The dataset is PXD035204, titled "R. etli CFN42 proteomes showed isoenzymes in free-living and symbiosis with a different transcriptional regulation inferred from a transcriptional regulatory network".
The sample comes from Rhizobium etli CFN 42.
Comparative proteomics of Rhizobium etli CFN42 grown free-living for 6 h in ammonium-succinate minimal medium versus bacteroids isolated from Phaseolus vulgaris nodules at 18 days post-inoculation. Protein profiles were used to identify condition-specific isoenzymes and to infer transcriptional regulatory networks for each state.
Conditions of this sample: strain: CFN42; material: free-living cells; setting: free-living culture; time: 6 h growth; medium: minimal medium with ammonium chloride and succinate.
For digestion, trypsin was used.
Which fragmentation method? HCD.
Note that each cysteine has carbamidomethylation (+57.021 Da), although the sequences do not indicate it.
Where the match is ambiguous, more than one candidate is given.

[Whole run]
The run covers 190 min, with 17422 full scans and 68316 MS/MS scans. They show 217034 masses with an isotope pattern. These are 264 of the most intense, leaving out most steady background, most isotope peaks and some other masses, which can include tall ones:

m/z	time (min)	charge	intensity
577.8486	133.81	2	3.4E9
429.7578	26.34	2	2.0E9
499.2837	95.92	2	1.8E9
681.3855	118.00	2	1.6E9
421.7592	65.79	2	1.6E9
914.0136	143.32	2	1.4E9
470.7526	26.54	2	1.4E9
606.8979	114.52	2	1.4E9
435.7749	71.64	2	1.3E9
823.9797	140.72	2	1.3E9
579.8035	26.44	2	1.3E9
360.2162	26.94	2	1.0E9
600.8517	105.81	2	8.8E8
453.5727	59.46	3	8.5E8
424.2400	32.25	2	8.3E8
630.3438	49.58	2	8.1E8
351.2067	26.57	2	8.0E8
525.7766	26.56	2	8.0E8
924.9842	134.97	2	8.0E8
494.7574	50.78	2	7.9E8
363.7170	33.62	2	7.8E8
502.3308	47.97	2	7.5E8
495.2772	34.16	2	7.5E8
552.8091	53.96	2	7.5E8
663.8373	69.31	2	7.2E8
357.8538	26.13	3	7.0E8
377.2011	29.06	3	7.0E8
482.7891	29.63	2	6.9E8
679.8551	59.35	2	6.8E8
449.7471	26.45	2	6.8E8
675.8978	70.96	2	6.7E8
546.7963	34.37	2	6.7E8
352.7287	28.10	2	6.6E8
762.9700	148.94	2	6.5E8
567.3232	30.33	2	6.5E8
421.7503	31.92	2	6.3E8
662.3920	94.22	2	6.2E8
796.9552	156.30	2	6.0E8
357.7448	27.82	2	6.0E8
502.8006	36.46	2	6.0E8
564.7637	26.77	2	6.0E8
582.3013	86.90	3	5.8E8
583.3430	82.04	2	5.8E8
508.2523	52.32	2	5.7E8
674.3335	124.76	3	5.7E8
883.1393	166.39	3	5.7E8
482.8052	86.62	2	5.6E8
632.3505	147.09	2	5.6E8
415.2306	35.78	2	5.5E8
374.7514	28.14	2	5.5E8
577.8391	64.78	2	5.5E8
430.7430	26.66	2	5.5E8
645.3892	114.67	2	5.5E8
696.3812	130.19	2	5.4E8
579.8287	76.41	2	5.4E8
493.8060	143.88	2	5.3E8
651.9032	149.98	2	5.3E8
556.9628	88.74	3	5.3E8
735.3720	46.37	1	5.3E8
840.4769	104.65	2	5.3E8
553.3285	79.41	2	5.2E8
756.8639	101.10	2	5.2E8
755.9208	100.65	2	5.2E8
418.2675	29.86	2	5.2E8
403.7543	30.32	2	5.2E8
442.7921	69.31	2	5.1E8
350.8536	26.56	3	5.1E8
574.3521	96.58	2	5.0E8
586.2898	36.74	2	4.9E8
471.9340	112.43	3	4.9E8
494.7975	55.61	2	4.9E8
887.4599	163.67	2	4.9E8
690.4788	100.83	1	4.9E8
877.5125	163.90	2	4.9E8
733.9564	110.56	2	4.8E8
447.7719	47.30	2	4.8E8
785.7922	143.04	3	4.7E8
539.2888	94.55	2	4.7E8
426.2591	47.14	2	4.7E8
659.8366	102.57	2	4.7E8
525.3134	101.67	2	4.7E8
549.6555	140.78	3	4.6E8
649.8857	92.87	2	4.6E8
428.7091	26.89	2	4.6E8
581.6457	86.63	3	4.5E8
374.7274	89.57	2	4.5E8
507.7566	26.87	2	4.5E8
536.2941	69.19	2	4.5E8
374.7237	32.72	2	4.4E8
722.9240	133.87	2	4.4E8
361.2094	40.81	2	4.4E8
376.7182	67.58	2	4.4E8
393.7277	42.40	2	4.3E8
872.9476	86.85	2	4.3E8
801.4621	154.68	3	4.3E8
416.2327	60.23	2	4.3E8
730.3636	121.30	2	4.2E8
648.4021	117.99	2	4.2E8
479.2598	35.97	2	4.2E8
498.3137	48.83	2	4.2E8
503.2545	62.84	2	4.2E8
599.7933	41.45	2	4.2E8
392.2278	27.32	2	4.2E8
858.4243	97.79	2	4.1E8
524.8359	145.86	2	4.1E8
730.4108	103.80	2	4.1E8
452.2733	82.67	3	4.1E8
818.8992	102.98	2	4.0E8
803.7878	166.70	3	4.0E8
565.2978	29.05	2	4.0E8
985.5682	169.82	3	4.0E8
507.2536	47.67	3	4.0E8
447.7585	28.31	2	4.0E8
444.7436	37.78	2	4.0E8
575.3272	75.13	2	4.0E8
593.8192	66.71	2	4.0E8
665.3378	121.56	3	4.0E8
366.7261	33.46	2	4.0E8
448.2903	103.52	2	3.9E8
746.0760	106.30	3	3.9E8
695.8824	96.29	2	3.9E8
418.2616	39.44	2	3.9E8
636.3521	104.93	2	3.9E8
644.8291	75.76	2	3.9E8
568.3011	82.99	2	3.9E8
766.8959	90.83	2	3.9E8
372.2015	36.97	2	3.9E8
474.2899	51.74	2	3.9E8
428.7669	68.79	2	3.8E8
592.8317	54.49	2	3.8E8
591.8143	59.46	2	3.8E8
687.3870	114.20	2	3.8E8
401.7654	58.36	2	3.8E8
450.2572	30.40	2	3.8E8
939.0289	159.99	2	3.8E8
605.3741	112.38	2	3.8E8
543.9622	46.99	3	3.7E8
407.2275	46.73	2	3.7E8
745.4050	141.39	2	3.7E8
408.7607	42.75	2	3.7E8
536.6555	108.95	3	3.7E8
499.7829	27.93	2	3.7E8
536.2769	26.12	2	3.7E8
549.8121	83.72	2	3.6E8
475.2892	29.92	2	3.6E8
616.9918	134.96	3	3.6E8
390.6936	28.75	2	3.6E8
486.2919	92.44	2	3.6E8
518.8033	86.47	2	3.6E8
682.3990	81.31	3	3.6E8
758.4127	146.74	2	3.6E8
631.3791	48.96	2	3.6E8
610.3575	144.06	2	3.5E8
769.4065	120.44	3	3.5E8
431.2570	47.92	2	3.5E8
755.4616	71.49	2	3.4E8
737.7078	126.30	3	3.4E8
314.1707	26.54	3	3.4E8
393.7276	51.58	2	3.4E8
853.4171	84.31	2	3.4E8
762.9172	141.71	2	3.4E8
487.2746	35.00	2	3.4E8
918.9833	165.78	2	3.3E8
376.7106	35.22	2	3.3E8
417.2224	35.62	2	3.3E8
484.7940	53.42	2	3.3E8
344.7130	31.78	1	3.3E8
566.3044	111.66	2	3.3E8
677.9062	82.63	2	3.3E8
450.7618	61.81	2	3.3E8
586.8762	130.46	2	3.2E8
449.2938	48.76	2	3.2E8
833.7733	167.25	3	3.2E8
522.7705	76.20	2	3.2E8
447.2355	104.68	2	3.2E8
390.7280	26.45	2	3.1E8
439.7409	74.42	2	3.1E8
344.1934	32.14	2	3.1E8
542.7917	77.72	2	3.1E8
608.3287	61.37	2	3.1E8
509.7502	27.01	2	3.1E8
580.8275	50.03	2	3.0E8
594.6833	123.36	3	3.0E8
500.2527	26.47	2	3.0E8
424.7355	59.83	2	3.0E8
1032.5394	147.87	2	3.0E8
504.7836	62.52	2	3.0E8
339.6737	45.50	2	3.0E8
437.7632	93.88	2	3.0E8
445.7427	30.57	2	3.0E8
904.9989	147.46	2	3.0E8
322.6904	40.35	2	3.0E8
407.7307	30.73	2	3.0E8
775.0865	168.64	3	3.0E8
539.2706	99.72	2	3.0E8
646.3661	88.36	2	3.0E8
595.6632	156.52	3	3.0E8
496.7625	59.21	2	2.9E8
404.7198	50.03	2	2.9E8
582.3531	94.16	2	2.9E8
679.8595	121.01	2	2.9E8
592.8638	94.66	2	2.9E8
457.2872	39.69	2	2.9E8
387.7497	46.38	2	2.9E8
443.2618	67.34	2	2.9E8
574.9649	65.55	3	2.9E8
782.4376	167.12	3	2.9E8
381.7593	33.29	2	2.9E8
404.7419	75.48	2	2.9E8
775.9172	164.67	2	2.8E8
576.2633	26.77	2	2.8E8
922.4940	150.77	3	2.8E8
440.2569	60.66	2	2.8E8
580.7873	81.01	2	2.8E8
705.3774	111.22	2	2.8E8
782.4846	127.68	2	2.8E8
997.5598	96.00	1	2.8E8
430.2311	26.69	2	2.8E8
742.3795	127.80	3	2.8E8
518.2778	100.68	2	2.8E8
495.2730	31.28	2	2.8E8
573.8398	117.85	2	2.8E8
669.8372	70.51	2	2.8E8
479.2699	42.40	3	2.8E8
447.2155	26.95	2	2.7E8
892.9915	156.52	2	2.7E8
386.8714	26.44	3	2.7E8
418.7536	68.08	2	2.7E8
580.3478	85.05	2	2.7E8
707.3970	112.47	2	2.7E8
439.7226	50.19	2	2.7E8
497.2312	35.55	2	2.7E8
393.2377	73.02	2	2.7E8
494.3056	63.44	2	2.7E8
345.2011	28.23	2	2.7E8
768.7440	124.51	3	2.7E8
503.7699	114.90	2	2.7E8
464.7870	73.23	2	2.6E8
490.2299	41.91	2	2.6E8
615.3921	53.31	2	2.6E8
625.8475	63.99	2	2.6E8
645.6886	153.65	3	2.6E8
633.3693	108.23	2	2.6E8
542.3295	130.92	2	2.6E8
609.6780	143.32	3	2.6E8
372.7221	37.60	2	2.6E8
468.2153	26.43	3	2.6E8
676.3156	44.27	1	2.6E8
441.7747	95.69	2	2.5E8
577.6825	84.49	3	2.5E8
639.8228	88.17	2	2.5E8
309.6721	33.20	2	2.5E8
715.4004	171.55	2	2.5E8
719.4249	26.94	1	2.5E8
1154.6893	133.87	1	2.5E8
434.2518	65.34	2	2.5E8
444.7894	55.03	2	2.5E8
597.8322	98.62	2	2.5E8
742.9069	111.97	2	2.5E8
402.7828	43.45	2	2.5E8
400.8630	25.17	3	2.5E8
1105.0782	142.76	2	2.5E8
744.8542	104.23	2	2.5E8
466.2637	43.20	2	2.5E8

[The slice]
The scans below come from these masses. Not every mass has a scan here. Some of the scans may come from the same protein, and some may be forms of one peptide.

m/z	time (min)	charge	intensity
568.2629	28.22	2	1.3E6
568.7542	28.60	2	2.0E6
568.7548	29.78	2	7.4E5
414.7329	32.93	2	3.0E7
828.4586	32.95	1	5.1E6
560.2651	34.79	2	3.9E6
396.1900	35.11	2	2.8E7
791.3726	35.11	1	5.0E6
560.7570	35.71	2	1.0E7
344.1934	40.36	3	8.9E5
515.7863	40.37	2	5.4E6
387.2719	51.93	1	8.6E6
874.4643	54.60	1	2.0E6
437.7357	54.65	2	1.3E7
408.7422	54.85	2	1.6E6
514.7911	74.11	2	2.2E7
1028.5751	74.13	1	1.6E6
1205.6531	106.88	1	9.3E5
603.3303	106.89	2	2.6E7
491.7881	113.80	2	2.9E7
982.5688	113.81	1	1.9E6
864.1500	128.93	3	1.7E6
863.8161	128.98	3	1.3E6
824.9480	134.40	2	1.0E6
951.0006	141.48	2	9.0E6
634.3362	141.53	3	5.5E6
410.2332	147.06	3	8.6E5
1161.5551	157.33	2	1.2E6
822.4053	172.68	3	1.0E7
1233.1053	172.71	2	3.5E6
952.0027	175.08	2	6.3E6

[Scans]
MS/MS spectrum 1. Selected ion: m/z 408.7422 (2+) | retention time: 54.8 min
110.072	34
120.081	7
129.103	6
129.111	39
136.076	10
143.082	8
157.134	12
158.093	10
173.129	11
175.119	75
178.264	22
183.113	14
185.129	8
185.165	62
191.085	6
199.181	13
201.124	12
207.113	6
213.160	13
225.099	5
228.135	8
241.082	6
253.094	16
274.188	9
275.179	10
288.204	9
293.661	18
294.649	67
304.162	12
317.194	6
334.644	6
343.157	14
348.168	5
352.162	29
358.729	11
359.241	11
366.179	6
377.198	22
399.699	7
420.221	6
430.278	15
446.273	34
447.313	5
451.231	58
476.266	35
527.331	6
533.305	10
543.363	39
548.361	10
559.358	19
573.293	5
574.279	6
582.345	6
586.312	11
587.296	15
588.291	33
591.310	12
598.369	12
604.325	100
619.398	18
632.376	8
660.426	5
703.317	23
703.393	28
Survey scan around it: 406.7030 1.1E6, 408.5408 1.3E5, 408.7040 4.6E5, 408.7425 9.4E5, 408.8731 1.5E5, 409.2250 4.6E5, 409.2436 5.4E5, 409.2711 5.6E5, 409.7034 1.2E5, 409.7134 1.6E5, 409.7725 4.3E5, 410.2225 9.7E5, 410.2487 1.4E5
Possible sequences:
  IVQVAMR - 99%
Source protein: 3-deoxy-manno-octulosonate cytidylyltransferase (kdsB, Q2KDX9)
Peak annotations:
- y5, 604.325
- y1, 175.119
- a2, 185.165
- y4, 476.266
- y6, 703.393
- y3, 377.198
- y5-NH3, 587.296
- b2, 213.160
- y1-NH3, 158.093

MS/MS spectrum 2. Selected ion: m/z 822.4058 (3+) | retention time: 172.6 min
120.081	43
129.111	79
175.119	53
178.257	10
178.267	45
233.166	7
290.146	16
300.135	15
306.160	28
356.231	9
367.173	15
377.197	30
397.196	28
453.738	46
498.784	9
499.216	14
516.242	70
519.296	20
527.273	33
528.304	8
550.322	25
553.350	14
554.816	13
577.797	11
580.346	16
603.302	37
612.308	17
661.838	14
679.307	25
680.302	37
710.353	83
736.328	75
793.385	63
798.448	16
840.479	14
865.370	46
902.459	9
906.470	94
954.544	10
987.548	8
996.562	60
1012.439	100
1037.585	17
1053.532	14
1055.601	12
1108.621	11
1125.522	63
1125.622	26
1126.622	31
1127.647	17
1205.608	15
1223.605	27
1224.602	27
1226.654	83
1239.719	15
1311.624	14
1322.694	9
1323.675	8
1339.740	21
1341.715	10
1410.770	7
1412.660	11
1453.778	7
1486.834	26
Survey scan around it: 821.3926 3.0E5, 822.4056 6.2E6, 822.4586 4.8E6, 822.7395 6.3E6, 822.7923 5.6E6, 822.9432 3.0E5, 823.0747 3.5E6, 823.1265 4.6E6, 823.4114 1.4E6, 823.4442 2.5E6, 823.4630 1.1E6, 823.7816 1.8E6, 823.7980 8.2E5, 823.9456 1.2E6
Possible sequences:
  HSAAPTDLIFTSVLFEGYPEDR - 99%
Source protein: UDP-N-acetylenolpyruvoylglucosamine reductase (murB, Q2K6C3)
Peak annotations:
- y8, 1012.439
- b9, 906.470
- y6, 736.328
- y4, 516.242
- y9, 1125.522
- b8, 793.385
- y1, 175.119
- b9++, 453.738
- y7, 865.370
- imm F, 120.081
- b7, 680.302
- b10++, 527.273
- b8++, 397.196
- y10, 1224.602
- b12-H2O, 1223.605
- y5, 679.307
- b12-H2O++, 612.308
- y2, 290.146
- b4, 367.173
- b13-H2O++, 661.838
- y4-NH3, 499.216
- b10, 1053.532
- y11, 1311.624
- b11++, 577.797
- y12, 1412.660
- b14, 1453.778

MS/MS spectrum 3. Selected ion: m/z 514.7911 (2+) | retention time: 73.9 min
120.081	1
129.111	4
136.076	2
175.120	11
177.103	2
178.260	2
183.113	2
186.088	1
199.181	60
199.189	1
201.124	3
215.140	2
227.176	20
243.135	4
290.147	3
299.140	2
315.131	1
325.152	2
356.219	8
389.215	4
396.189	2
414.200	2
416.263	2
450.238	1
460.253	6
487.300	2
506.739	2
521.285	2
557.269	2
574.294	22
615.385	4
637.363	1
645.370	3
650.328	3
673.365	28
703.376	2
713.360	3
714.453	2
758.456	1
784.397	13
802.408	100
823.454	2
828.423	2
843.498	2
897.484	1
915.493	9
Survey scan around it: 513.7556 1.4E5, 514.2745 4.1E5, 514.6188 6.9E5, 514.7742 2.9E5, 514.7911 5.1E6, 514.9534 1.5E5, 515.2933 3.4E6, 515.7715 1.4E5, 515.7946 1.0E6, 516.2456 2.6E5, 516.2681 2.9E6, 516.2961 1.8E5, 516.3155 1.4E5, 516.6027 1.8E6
Possible sequences:
  LIEVNAVDR - 99%
Source protein: UDP-N-acetylenolpyruvoylglucosamine reductase (murB, Q2K6C3)
Peak annotations:
- y7, 802.408
- a2, 199.181
- y6, 673.365
- y5, 574.294
- b2, 227.176
- y7-H2O, 784.397
- y1, 175.120
- y8, 915.493
- b3, 356.219
- y4, 460.253
- y3, 389.215
- int. IE, 243.135
- y2, 290.147
- y5-NH3, 557.269
- int. IE-CO, 215.140
- int. EVNA, 414.200
- int. NA, 186.088
- y8-H2O, 897.484

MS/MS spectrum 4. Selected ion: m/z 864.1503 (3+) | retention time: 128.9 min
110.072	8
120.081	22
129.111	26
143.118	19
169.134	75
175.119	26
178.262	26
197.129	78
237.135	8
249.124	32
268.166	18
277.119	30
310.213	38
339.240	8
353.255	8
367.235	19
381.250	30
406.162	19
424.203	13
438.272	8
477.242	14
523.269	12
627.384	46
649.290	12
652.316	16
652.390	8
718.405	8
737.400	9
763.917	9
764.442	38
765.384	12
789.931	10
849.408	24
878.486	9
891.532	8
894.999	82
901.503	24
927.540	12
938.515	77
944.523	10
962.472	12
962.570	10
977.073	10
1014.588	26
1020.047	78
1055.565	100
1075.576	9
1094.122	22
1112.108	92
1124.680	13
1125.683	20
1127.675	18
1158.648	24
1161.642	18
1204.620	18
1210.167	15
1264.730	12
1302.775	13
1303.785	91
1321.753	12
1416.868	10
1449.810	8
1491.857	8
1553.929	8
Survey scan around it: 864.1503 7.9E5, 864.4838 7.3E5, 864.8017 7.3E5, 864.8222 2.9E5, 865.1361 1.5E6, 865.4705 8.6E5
Possible sequences:
  GIPVIAYSPIEQGHILHHPELIR isolated at M+1 - 99%
Source protein: Oxidoreductase protein (RHE_CH02788, Q2K6H9)
Peak annotations:
- y18++, 1055.565
- y19++, 1112.108
- y15++, 894.999
- int. PV, 197.129
- y17++, 1020.047
- y16++, 938.515
- int. PV-CO, 169.134
- y5, 627.384
- y6, 764.442
- int. IPV, 310.213
- int. PVIA, 381.250
- y8, 1014.588
- y1, 175.119
- y7, 901.503
- a2, 143.118
- b4, 367.235
- b3, 268.166
- y9, 1127.675
- y20++, 1161.642
- y21++, 1210.167
- y11, 1321.753
- y10, 1264.730
- y13++, 789.931
- a4, 339.240
- imm H, 110.072
- y12, 1449.810

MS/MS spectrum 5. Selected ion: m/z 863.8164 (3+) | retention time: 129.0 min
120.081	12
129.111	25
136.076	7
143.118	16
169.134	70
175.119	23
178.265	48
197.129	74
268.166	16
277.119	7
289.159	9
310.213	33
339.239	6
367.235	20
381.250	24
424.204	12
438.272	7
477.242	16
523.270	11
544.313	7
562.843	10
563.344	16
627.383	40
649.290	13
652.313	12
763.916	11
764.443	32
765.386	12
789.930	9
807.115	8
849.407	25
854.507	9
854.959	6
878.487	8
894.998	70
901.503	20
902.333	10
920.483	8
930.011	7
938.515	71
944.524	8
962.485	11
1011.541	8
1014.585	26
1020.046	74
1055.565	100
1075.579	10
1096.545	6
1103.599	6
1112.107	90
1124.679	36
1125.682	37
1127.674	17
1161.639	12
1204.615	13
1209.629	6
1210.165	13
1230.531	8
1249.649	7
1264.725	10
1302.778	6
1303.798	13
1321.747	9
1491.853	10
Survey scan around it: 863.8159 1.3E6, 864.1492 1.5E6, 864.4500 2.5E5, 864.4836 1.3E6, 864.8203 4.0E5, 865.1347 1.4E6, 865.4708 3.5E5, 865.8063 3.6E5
Possible sequences:
  GIPVIAYSPIEQGHILHHPELIR - 99%
Source protein: Oxidoreductase protein (RHE_CH02788, Q2K6H9)
Peak annotations:
- y18++, 1055.565
- y19++, 1112.107
- int. PV, 197.129
- y17++, 1020.046
- y16++, 938.515
- y15++, 894.998
- int. PV-CO, 169.134
- y5, 627.383
- int. IPV, 310.213
- y6, 764.443
- y8, 1014.585
- int. PVIA, 381.250
- y1, 175.119
- y7, 901.503
- b4, 367.235
- y9, 1127.674
- b3, 268.166
- a2, 143.118
- y21++, 1210.165
- y20++, 1161.639
- y10, 1264.725
- y11, 1321.747
- y13++, 789.930
- y21+++, 807.115
- y17-NH3++, 1011.541
- int. PVIAY, 544.313
- imm Y, 136.076
- a4, 339.239
- y19-NH3++, 1103.599

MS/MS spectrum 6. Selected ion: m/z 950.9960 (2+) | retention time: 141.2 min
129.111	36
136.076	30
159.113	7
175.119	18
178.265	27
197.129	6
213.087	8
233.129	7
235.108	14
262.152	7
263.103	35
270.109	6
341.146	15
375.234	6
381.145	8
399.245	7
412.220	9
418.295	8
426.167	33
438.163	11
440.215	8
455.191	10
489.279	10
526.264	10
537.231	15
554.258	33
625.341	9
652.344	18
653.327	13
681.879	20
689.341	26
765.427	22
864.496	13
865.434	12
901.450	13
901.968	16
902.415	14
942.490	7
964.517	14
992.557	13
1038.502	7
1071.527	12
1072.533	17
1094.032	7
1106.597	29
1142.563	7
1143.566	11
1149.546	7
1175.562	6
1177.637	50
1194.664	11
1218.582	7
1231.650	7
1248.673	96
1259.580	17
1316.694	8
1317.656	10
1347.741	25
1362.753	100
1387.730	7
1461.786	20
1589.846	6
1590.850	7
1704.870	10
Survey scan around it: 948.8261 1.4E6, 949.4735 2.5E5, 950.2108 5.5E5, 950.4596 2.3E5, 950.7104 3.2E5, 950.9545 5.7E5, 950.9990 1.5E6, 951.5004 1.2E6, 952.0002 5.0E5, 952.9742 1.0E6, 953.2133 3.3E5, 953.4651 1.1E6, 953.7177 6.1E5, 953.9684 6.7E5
Possible sequences:
  VPDGANVAANQVLYNLSR - 99%
Source protein: Oxidoreductase protein (RHE_CH02788, Q2K6H9)
Peak annotations:
- y11, 1248.673
- y10, 1177.637
- b6, 554.258
- imm Y, 136.076
- y9, 1106.597
- y12, 1347.741
- y6, 765.427
- y13, 1461.786
- y5, 652.344
- y1, 175.119
- b6-NH3, 537.231
- int. PDGA, 341.146
- y7, 864.496
- b7, 653.327
- y8, 992.557
- int. PDGAN, 455.191
- y4, 489.279
- y16, 1704.870
- a6, 526.264
- a5, 412.220
- b5, 440.215
- int. PD, 213.087
- y15 isotope, 1590.850
- y2, 262.152
- b13-H2O, 1231.650
- parent-NH3++, 942.490
- y15, 1589.846
- b2, 197.129
- y3, 375.234
- int. PDG, 270.109

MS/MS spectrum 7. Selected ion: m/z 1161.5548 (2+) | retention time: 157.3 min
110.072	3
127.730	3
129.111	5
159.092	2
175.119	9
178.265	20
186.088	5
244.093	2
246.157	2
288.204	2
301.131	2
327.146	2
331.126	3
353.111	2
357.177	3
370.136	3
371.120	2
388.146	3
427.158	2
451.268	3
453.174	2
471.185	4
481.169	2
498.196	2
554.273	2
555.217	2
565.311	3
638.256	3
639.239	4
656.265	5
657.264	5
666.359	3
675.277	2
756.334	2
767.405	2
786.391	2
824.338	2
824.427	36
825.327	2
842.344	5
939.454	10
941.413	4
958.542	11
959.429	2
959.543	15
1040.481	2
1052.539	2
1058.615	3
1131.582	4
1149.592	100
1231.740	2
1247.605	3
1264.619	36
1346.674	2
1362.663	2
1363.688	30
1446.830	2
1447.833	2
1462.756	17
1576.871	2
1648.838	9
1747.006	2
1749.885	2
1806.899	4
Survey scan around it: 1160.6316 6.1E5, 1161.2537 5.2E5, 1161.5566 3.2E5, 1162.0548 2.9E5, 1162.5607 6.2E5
Possible sequences:
  GQSDGAGTWVVDPIDGTTNYIR - 99%
Source protein: Inositol-1-monophosphatase (RHE_PB00133, Q2K262)
Peak annotations:
- y10, 1149.592
- y11, 1264.619
- y7, 824.427
- y12, 1363.688
- y13, 1462.756
- y8, 939.454
- y1, 175.119
- y14, 1648.838
- b9-H2O, 842.344
- b2, 186.088
- b8-H2O, 656.265
- y10-H2O, 1131.582
- y16, 1806.899
- b10-H2O, 941.413
- y5, 666.359
- y3, 451.268
- y4, 565.311
- int. QSD, 331.126
- b4, 388.146
- b4-H2O, 370.136
- int. DGA, 244.093
- b10, 959.429
- b4-NH3, 371.120
- y15, 1749.885
- b6-H2O, 498.196
- y2, 288.204
- y12-NH3, 1346.674
- b11-H2O, 1040.481
- b7-H2O, 555.217
- imm W, 159.092
- y9, 1052.539
- b5-H2O, 427.158
- y6, 767.405

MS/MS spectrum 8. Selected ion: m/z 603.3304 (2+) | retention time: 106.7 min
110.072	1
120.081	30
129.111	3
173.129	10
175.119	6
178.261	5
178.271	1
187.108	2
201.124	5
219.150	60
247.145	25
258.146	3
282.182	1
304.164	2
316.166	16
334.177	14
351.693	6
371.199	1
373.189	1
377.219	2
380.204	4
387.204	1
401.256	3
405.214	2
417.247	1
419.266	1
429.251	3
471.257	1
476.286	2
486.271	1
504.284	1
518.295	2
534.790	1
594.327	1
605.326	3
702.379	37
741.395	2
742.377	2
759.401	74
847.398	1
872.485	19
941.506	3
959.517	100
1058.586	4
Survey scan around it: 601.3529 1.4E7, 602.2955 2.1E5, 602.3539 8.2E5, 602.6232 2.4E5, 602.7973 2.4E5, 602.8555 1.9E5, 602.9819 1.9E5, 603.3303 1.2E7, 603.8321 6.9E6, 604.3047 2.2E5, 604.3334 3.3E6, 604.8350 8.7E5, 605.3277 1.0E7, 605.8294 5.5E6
Possible sequences:
  FVSLGPSTLER - 99%
Source protein: 3-deoxy-manno-octulosonate cytidylyltransferase (kdsB, Q2KDX9)
Peak annotations:
- y9, 959.517
- y7, 759.401
- a2, 219.150
- y6, 702.379
- imm F, 120.081
- b2, 247.145
- y8, 872.485
- b3-H2O, 316.166
- b3, 334.177
- int. SL-CO, 173.129
- y6++, 351.693
- y1, 175.119
- int. SL, 201.124
- y7++, 380.204
- y10, 1058.586
- int. SLG, 258.146
- b4-H2O, 429.251
- y5, 605.326
- y9-H2O, 941.506
- y7-NH3, 742.377
- int. VS, 187.108
- y2, 304.164
- y4, 518.295
- y7-H2O, 741.395
- a5, 476.286
- y3, 417.247
- y7-H2O++, 371.199
- b5-H2O, 486.271
- b5, 504.284
- parent-H2O++, 594.327
- y9-H2O++, 471.257

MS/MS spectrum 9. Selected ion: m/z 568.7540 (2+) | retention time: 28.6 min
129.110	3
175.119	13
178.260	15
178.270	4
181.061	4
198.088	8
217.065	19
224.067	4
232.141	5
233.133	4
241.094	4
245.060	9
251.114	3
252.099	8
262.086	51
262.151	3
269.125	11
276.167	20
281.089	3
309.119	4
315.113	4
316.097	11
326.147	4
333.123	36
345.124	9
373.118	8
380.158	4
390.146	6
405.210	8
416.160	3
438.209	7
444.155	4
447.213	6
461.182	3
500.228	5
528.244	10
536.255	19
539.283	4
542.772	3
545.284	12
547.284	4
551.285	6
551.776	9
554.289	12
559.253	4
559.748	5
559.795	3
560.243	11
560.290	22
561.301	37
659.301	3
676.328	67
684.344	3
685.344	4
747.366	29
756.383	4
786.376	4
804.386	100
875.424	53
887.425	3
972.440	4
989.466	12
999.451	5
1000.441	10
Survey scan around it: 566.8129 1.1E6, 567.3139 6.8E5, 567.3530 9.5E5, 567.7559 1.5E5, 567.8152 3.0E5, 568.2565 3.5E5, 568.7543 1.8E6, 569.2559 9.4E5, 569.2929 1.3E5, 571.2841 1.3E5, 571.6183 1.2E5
Possible sequences:
  M(ox)NAGAN(deam)GVETR - 99%
Source protein: UDP-N-acetylenolpyruvoylglucosamine reductase (murB, Q2K6C3)
Peak annotations:
- y8, 804.386
- y6, 676.328
- y9, 875.424
- b2, 262.086
- y5, 561.301
- b3, 333.123
- y7, 747.366
- y2, 276.167
- y1, 175.119
- y10, 989.466
- parent-NH3++, 560.243
- b3-CH4SO, 269.125
- b3-NH3, 316.097
- b2-NH3, 245.060
- b2-CH4SO, 198.088
- y3, 405.210
- b4-NH3, 373.118
- b4, 390.146
- parent-H2O++, 559.748
- y10-NH3, 972.440
- b4-CH4SO, 326.147
- b3-H2O, 315.113
- y8-H2O, 786.376
- b5-NH3, 444.155
- b5, 461.182
- y6-NH3, 659.301

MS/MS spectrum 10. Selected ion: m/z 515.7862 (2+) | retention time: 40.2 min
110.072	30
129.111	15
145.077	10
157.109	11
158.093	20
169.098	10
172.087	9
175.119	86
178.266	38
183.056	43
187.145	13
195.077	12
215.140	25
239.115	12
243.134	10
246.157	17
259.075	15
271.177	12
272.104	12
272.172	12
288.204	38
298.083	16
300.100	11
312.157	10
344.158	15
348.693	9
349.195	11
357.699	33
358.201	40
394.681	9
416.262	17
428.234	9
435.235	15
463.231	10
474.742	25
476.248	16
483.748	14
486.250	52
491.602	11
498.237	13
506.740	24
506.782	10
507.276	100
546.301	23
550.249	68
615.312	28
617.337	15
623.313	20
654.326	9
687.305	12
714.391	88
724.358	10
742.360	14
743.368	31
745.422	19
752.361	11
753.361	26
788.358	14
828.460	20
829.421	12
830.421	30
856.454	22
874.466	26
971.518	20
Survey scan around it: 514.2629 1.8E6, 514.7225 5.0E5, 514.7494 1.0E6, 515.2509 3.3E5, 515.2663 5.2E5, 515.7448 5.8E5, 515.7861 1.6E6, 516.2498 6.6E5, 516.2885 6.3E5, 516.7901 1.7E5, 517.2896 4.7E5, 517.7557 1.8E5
Possible sequences:
  RESLEQLR - 98%
Source protein: 3-deoxy-manno-octulosonate cytidylyltransferase (kdsB, Q2KDX9)
Peak annotations:
- parent-NH3++, 507.276
- y1, 175.119
- y2, 288.204
- b6, 743.368
- b5, 615.312
- y7, 874.466
- b7, 856.454
- y1-NH3, 158.093
- a7, 828.460
- y6, 745.422
- y3, 416.262
- y2-NH3, 271.177
- y1-H2O, 157.109
- parent-H2O++, 506.782

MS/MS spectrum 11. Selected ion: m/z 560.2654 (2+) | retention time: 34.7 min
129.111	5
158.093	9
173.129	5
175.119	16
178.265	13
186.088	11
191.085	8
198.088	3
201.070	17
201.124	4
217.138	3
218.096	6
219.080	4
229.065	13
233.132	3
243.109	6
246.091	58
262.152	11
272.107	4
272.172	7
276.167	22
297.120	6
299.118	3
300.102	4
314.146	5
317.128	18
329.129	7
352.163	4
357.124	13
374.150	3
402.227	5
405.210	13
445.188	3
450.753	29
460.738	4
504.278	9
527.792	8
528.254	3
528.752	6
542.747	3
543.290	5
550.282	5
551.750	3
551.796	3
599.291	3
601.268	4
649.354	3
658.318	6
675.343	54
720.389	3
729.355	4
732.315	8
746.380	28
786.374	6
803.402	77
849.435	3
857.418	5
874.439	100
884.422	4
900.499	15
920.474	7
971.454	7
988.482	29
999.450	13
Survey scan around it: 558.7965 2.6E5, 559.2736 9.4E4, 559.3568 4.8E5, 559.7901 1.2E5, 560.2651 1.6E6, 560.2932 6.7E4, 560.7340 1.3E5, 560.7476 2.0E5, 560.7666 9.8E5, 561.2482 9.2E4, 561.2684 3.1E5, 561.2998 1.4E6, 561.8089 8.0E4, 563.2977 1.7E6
Compared with scan 9, the neutral mass is about 16.98 Da lighter. Recurring here: that scan's y1, y2 and y3.
Possible sequences:
  MNAGANGVETR - 99%
Source protein: UDP-N-acetylenolpyruvoylglucosamine reductase (murB, Q2K6C3)
Peak annotations:
- y9, 874.439
- y8, 803.402
- b2, 246.091
- y6, 675.343
- y10, 988.482
- y7, 746.380
- y2, 276.167
- b3, 317.128
- y1, 175.119
- b2-NH3, 229.065
- y3, 405.210
- b4-NH3, 357.124
- int. NA, 186.088
- y1-NH3, 158.093
- y4, 504.278
- y10-NH3, 971.454
- y6-NH3, 658.318
- int. NAG, 243.109
- y8-NH3, 786.374
- a2, 218.096
- int. NAGA, 314.146
- y9-NH3, 857.418
- y5-H2O, 543.290
- y7-NH3, 729.355
- b3-NH3, 300.102
- parent-NH3++, 551.750
- b5, 445.188
- b4, 374.150
- b3-H2O, 299.118

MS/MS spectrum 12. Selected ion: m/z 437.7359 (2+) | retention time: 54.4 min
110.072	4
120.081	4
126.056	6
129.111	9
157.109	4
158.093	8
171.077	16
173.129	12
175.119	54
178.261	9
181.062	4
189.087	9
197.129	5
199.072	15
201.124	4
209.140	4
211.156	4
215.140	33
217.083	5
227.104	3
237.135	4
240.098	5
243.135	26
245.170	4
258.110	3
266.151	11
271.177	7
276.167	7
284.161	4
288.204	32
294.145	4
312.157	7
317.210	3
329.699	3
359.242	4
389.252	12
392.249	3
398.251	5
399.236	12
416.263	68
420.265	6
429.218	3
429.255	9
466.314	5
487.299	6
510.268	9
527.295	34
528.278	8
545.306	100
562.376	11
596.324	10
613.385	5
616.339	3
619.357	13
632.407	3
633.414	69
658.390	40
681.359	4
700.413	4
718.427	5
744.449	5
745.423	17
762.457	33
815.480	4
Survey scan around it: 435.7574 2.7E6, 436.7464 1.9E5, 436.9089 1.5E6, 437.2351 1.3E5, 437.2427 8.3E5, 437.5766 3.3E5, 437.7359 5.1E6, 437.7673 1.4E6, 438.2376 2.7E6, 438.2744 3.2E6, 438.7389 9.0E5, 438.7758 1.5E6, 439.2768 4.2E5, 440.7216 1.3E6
Compared with scan 10, the neutral mass is about 156.10 Da lighter. Recurring here: scan 10's y1, y2, y3 and y6.
Possible sequences:
  ESLEQLR - 95%
Source protein: 3-deoxy-manno-octulosonate cytidylyltransferase (kdsB, Q2KDX9)
Peak annotations:
- y4, 545.306
- y3, 416.263
- y1, 175.119
- y5, 658.390
- y4-H2O, 527.295
- int. LE-CO, 215.140
- y2, 288.204
- int. LE, 243.135
- y6, 745.423
- b2-H2O, 199.072
- y3-NH3, 399.236
- int. SL-CO, 173.129
- a2, 189.087
- y1-NH3, 158.093
- y4-NH3, 528.278
- b3-H2O, 312.157
- y2-NH3, 271.177
- b2, 217.083
- int. EQ-H2O, 240.098
- y3-H2O, 398.251
- int. SL, 201.124
- y1-H2O, 157.109
- y5++, 329.699
- parent-NH3++, 429.218
- int. EQ, 258.110

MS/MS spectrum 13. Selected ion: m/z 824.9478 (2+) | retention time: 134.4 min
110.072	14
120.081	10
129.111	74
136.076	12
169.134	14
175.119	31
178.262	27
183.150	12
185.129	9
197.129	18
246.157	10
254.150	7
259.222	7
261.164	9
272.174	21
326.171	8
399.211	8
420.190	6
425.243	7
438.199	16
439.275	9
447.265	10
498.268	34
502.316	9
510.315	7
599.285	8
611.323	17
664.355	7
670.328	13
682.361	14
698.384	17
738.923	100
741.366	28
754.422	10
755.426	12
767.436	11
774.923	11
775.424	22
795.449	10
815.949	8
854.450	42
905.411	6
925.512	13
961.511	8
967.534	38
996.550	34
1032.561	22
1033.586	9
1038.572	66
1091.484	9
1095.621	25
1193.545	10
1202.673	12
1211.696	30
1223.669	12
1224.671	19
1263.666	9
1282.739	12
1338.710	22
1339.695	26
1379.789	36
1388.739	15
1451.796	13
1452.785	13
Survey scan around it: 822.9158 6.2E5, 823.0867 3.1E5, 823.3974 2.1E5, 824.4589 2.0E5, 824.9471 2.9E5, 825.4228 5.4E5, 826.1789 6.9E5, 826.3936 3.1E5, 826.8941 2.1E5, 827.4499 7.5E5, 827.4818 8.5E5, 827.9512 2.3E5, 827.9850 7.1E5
Possible sequences: unidentified

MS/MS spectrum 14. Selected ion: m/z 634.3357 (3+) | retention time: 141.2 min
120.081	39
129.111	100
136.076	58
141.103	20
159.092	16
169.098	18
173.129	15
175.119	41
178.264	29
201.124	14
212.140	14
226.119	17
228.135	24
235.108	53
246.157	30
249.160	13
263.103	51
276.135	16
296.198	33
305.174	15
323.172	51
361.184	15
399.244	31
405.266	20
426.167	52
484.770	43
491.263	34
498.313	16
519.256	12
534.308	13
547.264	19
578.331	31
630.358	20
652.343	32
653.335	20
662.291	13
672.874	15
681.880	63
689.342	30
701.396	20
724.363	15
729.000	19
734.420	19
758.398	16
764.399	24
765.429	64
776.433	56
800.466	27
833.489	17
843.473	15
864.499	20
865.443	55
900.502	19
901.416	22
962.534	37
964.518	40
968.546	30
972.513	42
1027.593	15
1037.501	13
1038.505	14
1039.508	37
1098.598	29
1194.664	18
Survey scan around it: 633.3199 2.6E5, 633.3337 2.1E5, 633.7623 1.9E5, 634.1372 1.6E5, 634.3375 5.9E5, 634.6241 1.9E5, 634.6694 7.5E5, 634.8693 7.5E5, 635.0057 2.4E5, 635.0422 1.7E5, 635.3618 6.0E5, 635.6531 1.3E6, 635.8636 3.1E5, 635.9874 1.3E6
The same neutral mass as scan 6, at another charge and at about the same time. Recurring here: that scan's y1, y5, y6 and y7.
Possible sequences:
  VPDGANVAANQVLYNLSR - 90%
Source protein: Oxidoreductase protein (RHE_CH02788, Q2K6H9)
Peak annotations:
- y6, 765.429
- imm Y, 136.076
- y1, 175.119
- y5, 652.343
- y7, 864.499
- y14-NH3++, 758.398
- b8, 724.363
- b11 isotope, 1038.505
- b11, 1037.501

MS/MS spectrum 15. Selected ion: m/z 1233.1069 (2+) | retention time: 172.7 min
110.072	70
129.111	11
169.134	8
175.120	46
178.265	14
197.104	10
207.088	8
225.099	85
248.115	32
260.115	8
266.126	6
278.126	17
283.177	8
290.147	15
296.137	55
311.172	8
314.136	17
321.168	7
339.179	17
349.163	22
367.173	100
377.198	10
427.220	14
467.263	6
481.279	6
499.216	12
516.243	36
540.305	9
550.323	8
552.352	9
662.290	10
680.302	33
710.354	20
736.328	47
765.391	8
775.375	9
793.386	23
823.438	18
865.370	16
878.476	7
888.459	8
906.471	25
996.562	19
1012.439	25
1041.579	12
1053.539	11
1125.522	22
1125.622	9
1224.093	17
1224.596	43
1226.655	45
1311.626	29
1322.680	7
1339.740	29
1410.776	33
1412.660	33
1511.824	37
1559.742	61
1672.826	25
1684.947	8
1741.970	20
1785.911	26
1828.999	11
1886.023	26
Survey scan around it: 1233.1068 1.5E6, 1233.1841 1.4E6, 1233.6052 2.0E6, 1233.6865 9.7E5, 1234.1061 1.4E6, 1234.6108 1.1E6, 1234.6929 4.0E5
Same neutral mass as scan 2, in a different charge state and at about the same time. The peaks in common include that scan's y2, y4, y6, y7, y8, y9, y10 and y11.
Possible sequences:
  HSAAPTDLIFTSVLFEGYPEDR - 99%
Source protein: UDP-N-acetylenolpyruvoylglucosamine reductase (murB, Q2K6C3)
Peak annotations:
- b4, 367.173
- b2, 225.099
- imm H, 110.072
- y13, 1559.742
- b3, 296.137
- y6, 736.328
- y1, 175.120
- y10, 1224.596
- y4, 516.243
- b7, 680.302
- y11, 1311.626
- y15, 1785.911
- y8, 1012.439
- y14, 1672.826
- b9, 906.471
- b8, 793.386
- y9, 1125.522
- b4-H2O, 349.163
- b3-H2O, 278.126
- a4, 339.179
- int. PTD, 314.136
- parent-H2O++, 1224.093
- y7, 865.370
- y2, 290.147
- int. PTDL, 427.220
- y4-NH3, 499.216
- b10, 1053.539
- a2, 197.104
- b7-H2O, 662.290
- b8-H2O, 775.375
- int. PTDLI, 540.305
- b9-H2O, 888.459
- a8, 765.391
- b2-H2O, 207.088
- a9, 878.476
- b13-H2O, 1322.680

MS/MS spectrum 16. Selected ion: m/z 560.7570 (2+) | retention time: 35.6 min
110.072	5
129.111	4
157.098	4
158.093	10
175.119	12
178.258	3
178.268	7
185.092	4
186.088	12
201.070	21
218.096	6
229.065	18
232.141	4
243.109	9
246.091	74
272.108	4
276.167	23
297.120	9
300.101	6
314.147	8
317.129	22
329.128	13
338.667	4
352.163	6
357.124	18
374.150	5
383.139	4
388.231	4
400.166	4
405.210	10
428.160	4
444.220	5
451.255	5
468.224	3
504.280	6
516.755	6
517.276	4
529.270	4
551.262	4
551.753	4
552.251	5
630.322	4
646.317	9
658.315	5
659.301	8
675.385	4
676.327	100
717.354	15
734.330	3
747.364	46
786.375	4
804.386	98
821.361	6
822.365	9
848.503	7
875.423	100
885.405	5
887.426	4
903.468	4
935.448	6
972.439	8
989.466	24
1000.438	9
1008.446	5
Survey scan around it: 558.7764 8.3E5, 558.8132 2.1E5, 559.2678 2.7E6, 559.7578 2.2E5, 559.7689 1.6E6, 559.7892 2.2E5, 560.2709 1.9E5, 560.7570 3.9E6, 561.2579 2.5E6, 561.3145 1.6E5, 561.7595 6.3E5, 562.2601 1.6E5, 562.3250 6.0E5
Compared with scan 11, the neutral mass is about 0.98 Da heavier. The peaks in common include scan 11's b2, b3, b4, y1, y2, y3 and y4. Moved by the same mass: scan 11's y6 to 676.327, y7 to 747.364, y8 to 804.386, y9 to 875.423, y10 to 989.466.
Possible sequences:
  MNAGAN(deam)GVETR - 95%
Source protein: UDP-N-acetylenolpyruvoylglucosamine reductase (murB, Q2K6C3)
Peak annotations:
- y6, 676.327
- y9, 875.423
- y8, 804.386
- b2, 246.091
- y7, 747.364
- y10, 989.466
- y2, 276.167
- b3, 317.129
- b2-NH3, 229.065
- b4-NH3, 357.124
- y1, 175.119
- int. NA, 186.088
- y3, 405.210
- y1-NH3, 158.093
- int. NAG, 243.109
- y6-NH3, 659.301
- y10-NH3, 972.439
- int. NAGA, 314.147
- b3-NH3, 300.101
- y4, 504.280
- a2, 218.096
- parent-H2O++ isotope, 552.251
- y6-H2O, 658.315
- b4, 374.150
- int. GV, 157.098
- parent-H2O++, 551.753
- y8-H2O, 786.375
- b5-NH3, 428.160
- y6++, 338.667

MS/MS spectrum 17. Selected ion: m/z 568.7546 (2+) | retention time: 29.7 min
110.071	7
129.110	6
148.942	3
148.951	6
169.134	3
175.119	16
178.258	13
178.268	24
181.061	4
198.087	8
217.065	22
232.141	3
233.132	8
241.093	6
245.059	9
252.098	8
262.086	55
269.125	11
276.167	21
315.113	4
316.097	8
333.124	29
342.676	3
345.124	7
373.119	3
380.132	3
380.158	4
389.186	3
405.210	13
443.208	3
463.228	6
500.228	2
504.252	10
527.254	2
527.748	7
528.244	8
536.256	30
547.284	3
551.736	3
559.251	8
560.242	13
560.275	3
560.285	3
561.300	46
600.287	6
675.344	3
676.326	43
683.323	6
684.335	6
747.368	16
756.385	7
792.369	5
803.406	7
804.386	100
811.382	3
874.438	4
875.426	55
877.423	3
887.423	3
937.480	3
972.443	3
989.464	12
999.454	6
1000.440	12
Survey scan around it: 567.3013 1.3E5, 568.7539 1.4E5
The same precursor as scan 9. Recurring here: scan 9's y2, y3, y5, y6, y7, y8, y9 and y10.
Possible sequences:
  M(ox)NAGAN(deam)GVETR - 99%
Source protein: UDP-N-acetylenolpyruvoylglucosamine reductase (murB, Q2K6C3)
Peak annotations:
- y8, 804.386
- b2, 262.086
- y9, 875.426
- y5, 561.300
- y6, 676.326
- b3, 333.124
- y2, 276.167
- y7, 747.368
- y1, 175.119
- y3, 405.210
- parent-NH3++, 560.242
- y10, 989.464
- b3-CH4SO, 269.125
- b2-NH3, 245.059
- b3-NH3, 316.097
- b2-CH4SO, 198.087
- b3-H2O, 315.113
- b4-NH3, 373.119
- y10-NH3, 972.443

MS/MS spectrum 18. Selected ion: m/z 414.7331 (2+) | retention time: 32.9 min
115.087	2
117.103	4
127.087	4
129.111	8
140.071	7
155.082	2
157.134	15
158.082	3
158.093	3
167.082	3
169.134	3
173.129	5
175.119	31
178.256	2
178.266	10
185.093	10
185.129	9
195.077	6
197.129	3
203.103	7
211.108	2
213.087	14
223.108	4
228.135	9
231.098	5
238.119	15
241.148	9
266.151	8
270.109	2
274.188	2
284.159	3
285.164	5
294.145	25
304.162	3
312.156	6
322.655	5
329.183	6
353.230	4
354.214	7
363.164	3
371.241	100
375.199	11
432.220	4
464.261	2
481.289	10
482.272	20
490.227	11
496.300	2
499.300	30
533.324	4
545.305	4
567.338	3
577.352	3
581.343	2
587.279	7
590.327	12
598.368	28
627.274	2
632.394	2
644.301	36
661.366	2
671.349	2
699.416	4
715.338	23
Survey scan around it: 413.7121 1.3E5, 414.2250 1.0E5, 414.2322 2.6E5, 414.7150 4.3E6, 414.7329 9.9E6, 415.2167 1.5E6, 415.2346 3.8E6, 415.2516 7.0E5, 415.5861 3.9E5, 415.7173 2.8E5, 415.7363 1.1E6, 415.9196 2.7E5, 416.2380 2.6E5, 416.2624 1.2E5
Possible sequences:
  ETVQPVR - 99%
Source protein: UDP-N-acetylenolpyruvoylglucosamine reductase (murB, Q2K6C3)
Peak annotations:
- y3, 371.241
- y1, 175.119
- y4, 499.300
- y5, 598.368
- y4-NH3, 482.272
- b2-H2O, 213.087
- y4-H2O, 481.289
- int. VQ, 228.135
- y3-NH3, 354.214
- a2, 203.103
- b3-H2O, 312.156
- int. TVQ, 329.183
- b2, 231.098
- y3-H2O, 353.230
- y6, 699.416
- int. PV-CO, 169.134
- int. PV, 197.129
- y1-NH3, 158.093
- y2, 274.188
- y5-NH3, 581.343
Further peaks fit a co-eluting peptide: LAGPDAER, 2+, precursor 414.71. Ions: b2 185.129, y2 304.162, y3 375.199, y4 490.227, y5 587.279, y6 644.301, y7 715.338

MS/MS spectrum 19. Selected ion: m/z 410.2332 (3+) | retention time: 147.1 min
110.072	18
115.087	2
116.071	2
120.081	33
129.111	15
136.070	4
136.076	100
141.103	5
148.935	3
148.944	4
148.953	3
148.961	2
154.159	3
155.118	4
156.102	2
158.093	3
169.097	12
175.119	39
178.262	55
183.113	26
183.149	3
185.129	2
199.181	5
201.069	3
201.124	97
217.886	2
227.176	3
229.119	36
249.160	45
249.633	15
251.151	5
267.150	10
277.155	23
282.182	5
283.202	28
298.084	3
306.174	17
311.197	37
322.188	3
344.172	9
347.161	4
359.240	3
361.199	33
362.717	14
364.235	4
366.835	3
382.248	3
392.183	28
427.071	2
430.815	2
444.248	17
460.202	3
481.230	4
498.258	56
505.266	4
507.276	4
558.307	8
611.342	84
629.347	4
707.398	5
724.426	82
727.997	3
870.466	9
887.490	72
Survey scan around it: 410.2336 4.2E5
Possible sequences:
  IDLYLLHWR - 99%
Source protein: Oxidoreductase protein (RHE_CH02788, Q2K6H9)
Peak annotations:
- imm Y, 136.076
- a2, 201.124
- y4, 611.342
- y5, 724.426
- y6, 887.490
- y3, 498.258
- int. LY-CO, 249.160
- y1, 175.119
- b2, 229.119
- y2, 361.199
- int. DLY, 392.183
- int. LY, 277.155
- imm H, 110.072
- y6++, 444.248
- y4++, 306.174
- y3++, 249.633
- y5++, 362.717
- y6-NH3, 870.466
- y2-NH3, 344.172
- y8++, 558.307
- int. LL-CO, 199.181
- int. LH, 251.151
- y5-NH3, 707.398
- y3-NH3, 481.230
- b4, 505.266
- int. LLH, 364.235
- y1-NH3, 158.093
- int. LL, 227.176

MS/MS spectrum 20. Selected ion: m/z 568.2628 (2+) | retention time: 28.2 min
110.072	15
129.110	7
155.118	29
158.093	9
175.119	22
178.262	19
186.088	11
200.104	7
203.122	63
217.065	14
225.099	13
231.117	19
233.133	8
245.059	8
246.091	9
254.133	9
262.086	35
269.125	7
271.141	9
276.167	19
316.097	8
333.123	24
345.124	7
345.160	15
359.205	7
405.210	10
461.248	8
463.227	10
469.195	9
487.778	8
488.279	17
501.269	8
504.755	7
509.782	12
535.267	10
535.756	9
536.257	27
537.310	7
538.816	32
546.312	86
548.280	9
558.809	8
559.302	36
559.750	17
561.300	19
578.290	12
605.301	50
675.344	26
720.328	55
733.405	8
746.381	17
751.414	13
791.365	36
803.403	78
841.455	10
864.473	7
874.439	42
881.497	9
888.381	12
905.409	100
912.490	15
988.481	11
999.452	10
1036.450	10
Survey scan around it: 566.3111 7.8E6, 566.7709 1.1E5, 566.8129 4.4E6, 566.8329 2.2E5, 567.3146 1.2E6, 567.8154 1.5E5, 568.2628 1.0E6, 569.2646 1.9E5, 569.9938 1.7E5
Against scan 9, the neutral mass is about 0.98 Da lighter. The peaks in common include scan 9's b2, b3, y1, y2, y3 and y5. Shifted by that mass: that scan's y6 to 675.344, y7 to 746.381, y8 to 803.403, y9 to 874.439, y10 to 988.481.
Possible sequences:
  M(ox)NAGANGVETR - 99%
Source protein: UDP-N-acetylenolpyruvoylglucosamine reductase (murB, Q2K6C3)
Peak annotations:
- y8, 803.403
- y9, 874.439
- b2, 262.086
- y6, 675.344
- b3, 333.123
- y1, 175.119
- y5, 561.300
- y2, 276.167
- parent-NH3++, 559.750
- y7, 746.381
- y10, 988.481
- y3, 405.210
- int. NGV, 271.141
- y1-NH3, 158.093
- b3-NH3, 316.097
- b2-NH3, 245.059
- b3-CH4SO, 269.125
- int. AGA, 200.104

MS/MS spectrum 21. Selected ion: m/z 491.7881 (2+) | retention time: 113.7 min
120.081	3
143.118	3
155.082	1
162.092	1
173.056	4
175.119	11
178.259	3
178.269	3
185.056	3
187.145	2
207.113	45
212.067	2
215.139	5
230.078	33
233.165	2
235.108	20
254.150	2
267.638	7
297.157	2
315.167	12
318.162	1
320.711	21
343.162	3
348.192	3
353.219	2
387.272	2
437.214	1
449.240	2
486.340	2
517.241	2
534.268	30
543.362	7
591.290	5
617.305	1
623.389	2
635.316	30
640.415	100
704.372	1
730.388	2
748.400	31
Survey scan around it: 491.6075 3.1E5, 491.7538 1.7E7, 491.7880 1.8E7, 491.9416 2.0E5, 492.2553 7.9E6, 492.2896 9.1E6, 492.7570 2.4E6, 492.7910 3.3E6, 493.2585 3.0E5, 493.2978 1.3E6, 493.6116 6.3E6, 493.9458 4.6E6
Possible sequences:
  DGGIPGVVLR - 99%
Source protein: UDP-N-acetylenolpyruvoylglucosamine reductase (murB, Q2K6C3)
Peak annotations:
- y6, 640.415
- b3, 230.078
- y6++, 320.711
- a4, 315.167
- y1, 175.119
- y5, 543.362
- b2, 173.056
- b4, 343.162
- y6-NH3, 623.389
- y3, 387.272
- int. PGVV, 353.219
- b3-H2O, 212.067
- int. PGV, 254.150
- y4, 486.340
- int. PG, 155.082
Further peaks fit a co-eluting peptide: SFITPFDR, 2+, precursor 491.75. Ions: b2 235.108, b3 348.192, y3 437.214, b4 449.240, y4 534.268, y5 635.316, y6 748.400

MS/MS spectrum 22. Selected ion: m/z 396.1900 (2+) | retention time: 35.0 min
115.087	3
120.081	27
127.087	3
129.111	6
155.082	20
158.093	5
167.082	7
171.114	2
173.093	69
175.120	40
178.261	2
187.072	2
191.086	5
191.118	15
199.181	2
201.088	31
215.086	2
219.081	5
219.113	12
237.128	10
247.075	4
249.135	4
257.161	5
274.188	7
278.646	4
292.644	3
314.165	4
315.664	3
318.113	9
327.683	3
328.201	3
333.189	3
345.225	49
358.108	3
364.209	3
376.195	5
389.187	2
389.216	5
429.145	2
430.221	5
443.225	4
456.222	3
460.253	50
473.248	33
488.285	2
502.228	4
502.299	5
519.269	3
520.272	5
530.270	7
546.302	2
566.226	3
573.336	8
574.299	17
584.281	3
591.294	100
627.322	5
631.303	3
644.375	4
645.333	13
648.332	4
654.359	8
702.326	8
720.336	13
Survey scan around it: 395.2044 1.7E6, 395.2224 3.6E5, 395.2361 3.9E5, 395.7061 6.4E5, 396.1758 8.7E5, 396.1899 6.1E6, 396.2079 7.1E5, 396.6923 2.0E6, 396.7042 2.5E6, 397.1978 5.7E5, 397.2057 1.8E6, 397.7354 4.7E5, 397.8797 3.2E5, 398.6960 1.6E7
Possible sequences:
  AEMDAVR - 99%
Source protein: UDP-N-acetylenolpyruvoylglucosamine reductase (murB, Q2K6C3)
Peak annotations:
- y5, 591.294
- a2, 173.093
- y4, 460.253
- y3, 345.225
- y1, 175.120
- b2, 201.088
- y6, 720.336
- int. MDA, 318.113
- y6-H2O, 702.326
- y2, 274.188
- y2-NH3, 257.161
- y1-NH3, 158.093
- int. MD-CO, 219.081
- int. MD, 247.075
- y4-NH3, 443.225
- y3-NH3, 328.201
- b4-H2O, 429.145
- int. DA, 187.072
- int. AV, 171.114
Further peaks fit a co-eluting peptide: FATPNSR, 2+, precursor 396.70. Ions: b2 219.113, y3 376.195, y4 473.248, y5 574.299, y6 645.333

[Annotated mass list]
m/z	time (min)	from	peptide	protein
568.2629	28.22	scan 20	M(ox)NAGANGVETR	murB
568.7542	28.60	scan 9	M(ox)NAGAN(deam)GVETR	murB
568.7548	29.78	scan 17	M(ox)NAGAN(deam)GVETR	murB
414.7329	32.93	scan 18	ETVQPVR	murB
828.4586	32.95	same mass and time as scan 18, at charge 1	ETVQPVR	murB
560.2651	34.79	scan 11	MNAGANGVETR	murB
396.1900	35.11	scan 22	AEMDAVR	murB
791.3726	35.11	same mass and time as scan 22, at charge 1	AEMDAVR	murB
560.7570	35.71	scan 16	MNAGAN(deam)GVETR	murB
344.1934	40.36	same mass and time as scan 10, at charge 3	RESLEQLR	kdsB
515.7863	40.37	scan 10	RESLEQLR	kdsB
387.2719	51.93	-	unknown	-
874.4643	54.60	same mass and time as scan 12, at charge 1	ESLEQLR	kdsB
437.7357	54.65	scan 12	ESLEQLR	kdsB
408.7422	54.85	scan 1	IVQVAMR	kdsB
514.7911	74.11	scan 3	LIEVNAVDR	murB
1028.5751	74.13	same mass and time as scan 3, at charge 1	LIEVNAVDR	murB
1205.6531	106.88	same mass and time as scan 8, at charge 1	FVSLGPSTLER	kdsB
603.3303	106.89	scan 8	FVSLGPSTLER	kdsB
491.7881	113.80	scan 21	DGGIPGVVLR	murB
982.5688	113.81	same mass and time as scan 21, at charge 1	DGGIPGVVLR	murB
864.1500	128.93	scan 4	GIPVIAYSPIEQGHILHHPELIR isolated at M+1	Oxidoreductase protein (Q2K6H9)
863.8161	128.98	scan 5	GIPVIAYSPIEQGHILHHPELIR	Oxidoreductase protein (Q2K6H9)
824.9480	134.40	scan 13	unknown	-
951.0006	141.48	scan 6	VPDGANVAANQVLYNLSR	Oxidoreductase protein (Q2K6H9)
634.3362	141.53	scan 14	VPDGANVAANQVLYNLSR	Oxidoreductase protein (Q2K6H9)
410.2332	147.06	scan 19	IDLYLLHWR	Oxidoreductase protein (Q2K6H9)
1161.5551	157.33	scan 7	GQSDGAGTWVVDPIDGTTNYIR	Inositol-1-monophosphatase (Q2K262)
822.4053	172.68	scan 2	HSAAPTDLIFTSVLFEGYPEDR	murB
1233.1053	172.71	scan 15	HSAAPTDLIFTSVLFEGYPEDR	murB
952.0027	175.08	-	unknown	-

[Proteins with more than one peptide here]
- Scans 1, 8, 10 and 12: 4 peptides of 3-deoxy-manno-octulosonate cytidylyltransferase (kdsB, Q2KDX9). These scans cover residues 36-42 and 195-213 of its 251 residues.
- Scans 2, 3, 9, 11, 15, 16, 17, 18, 20, 21 and 22: 6 peptides of UDP-N-acetylenolpyruvoylglucosamine reductase (murB, Q2K6C3). These scans cover residues 80-89, 145-155, 158-166, 184-205, 210-216 and 220-226 of its 324 residues.
- Scans 4, 5, 6, 14 and 19: 3 peptides of Oxidoreductase protein (RHE_CH02788, Q2K6H9). These scans cover residues 84-92, 132-149 and 164-186 of its 256 residues.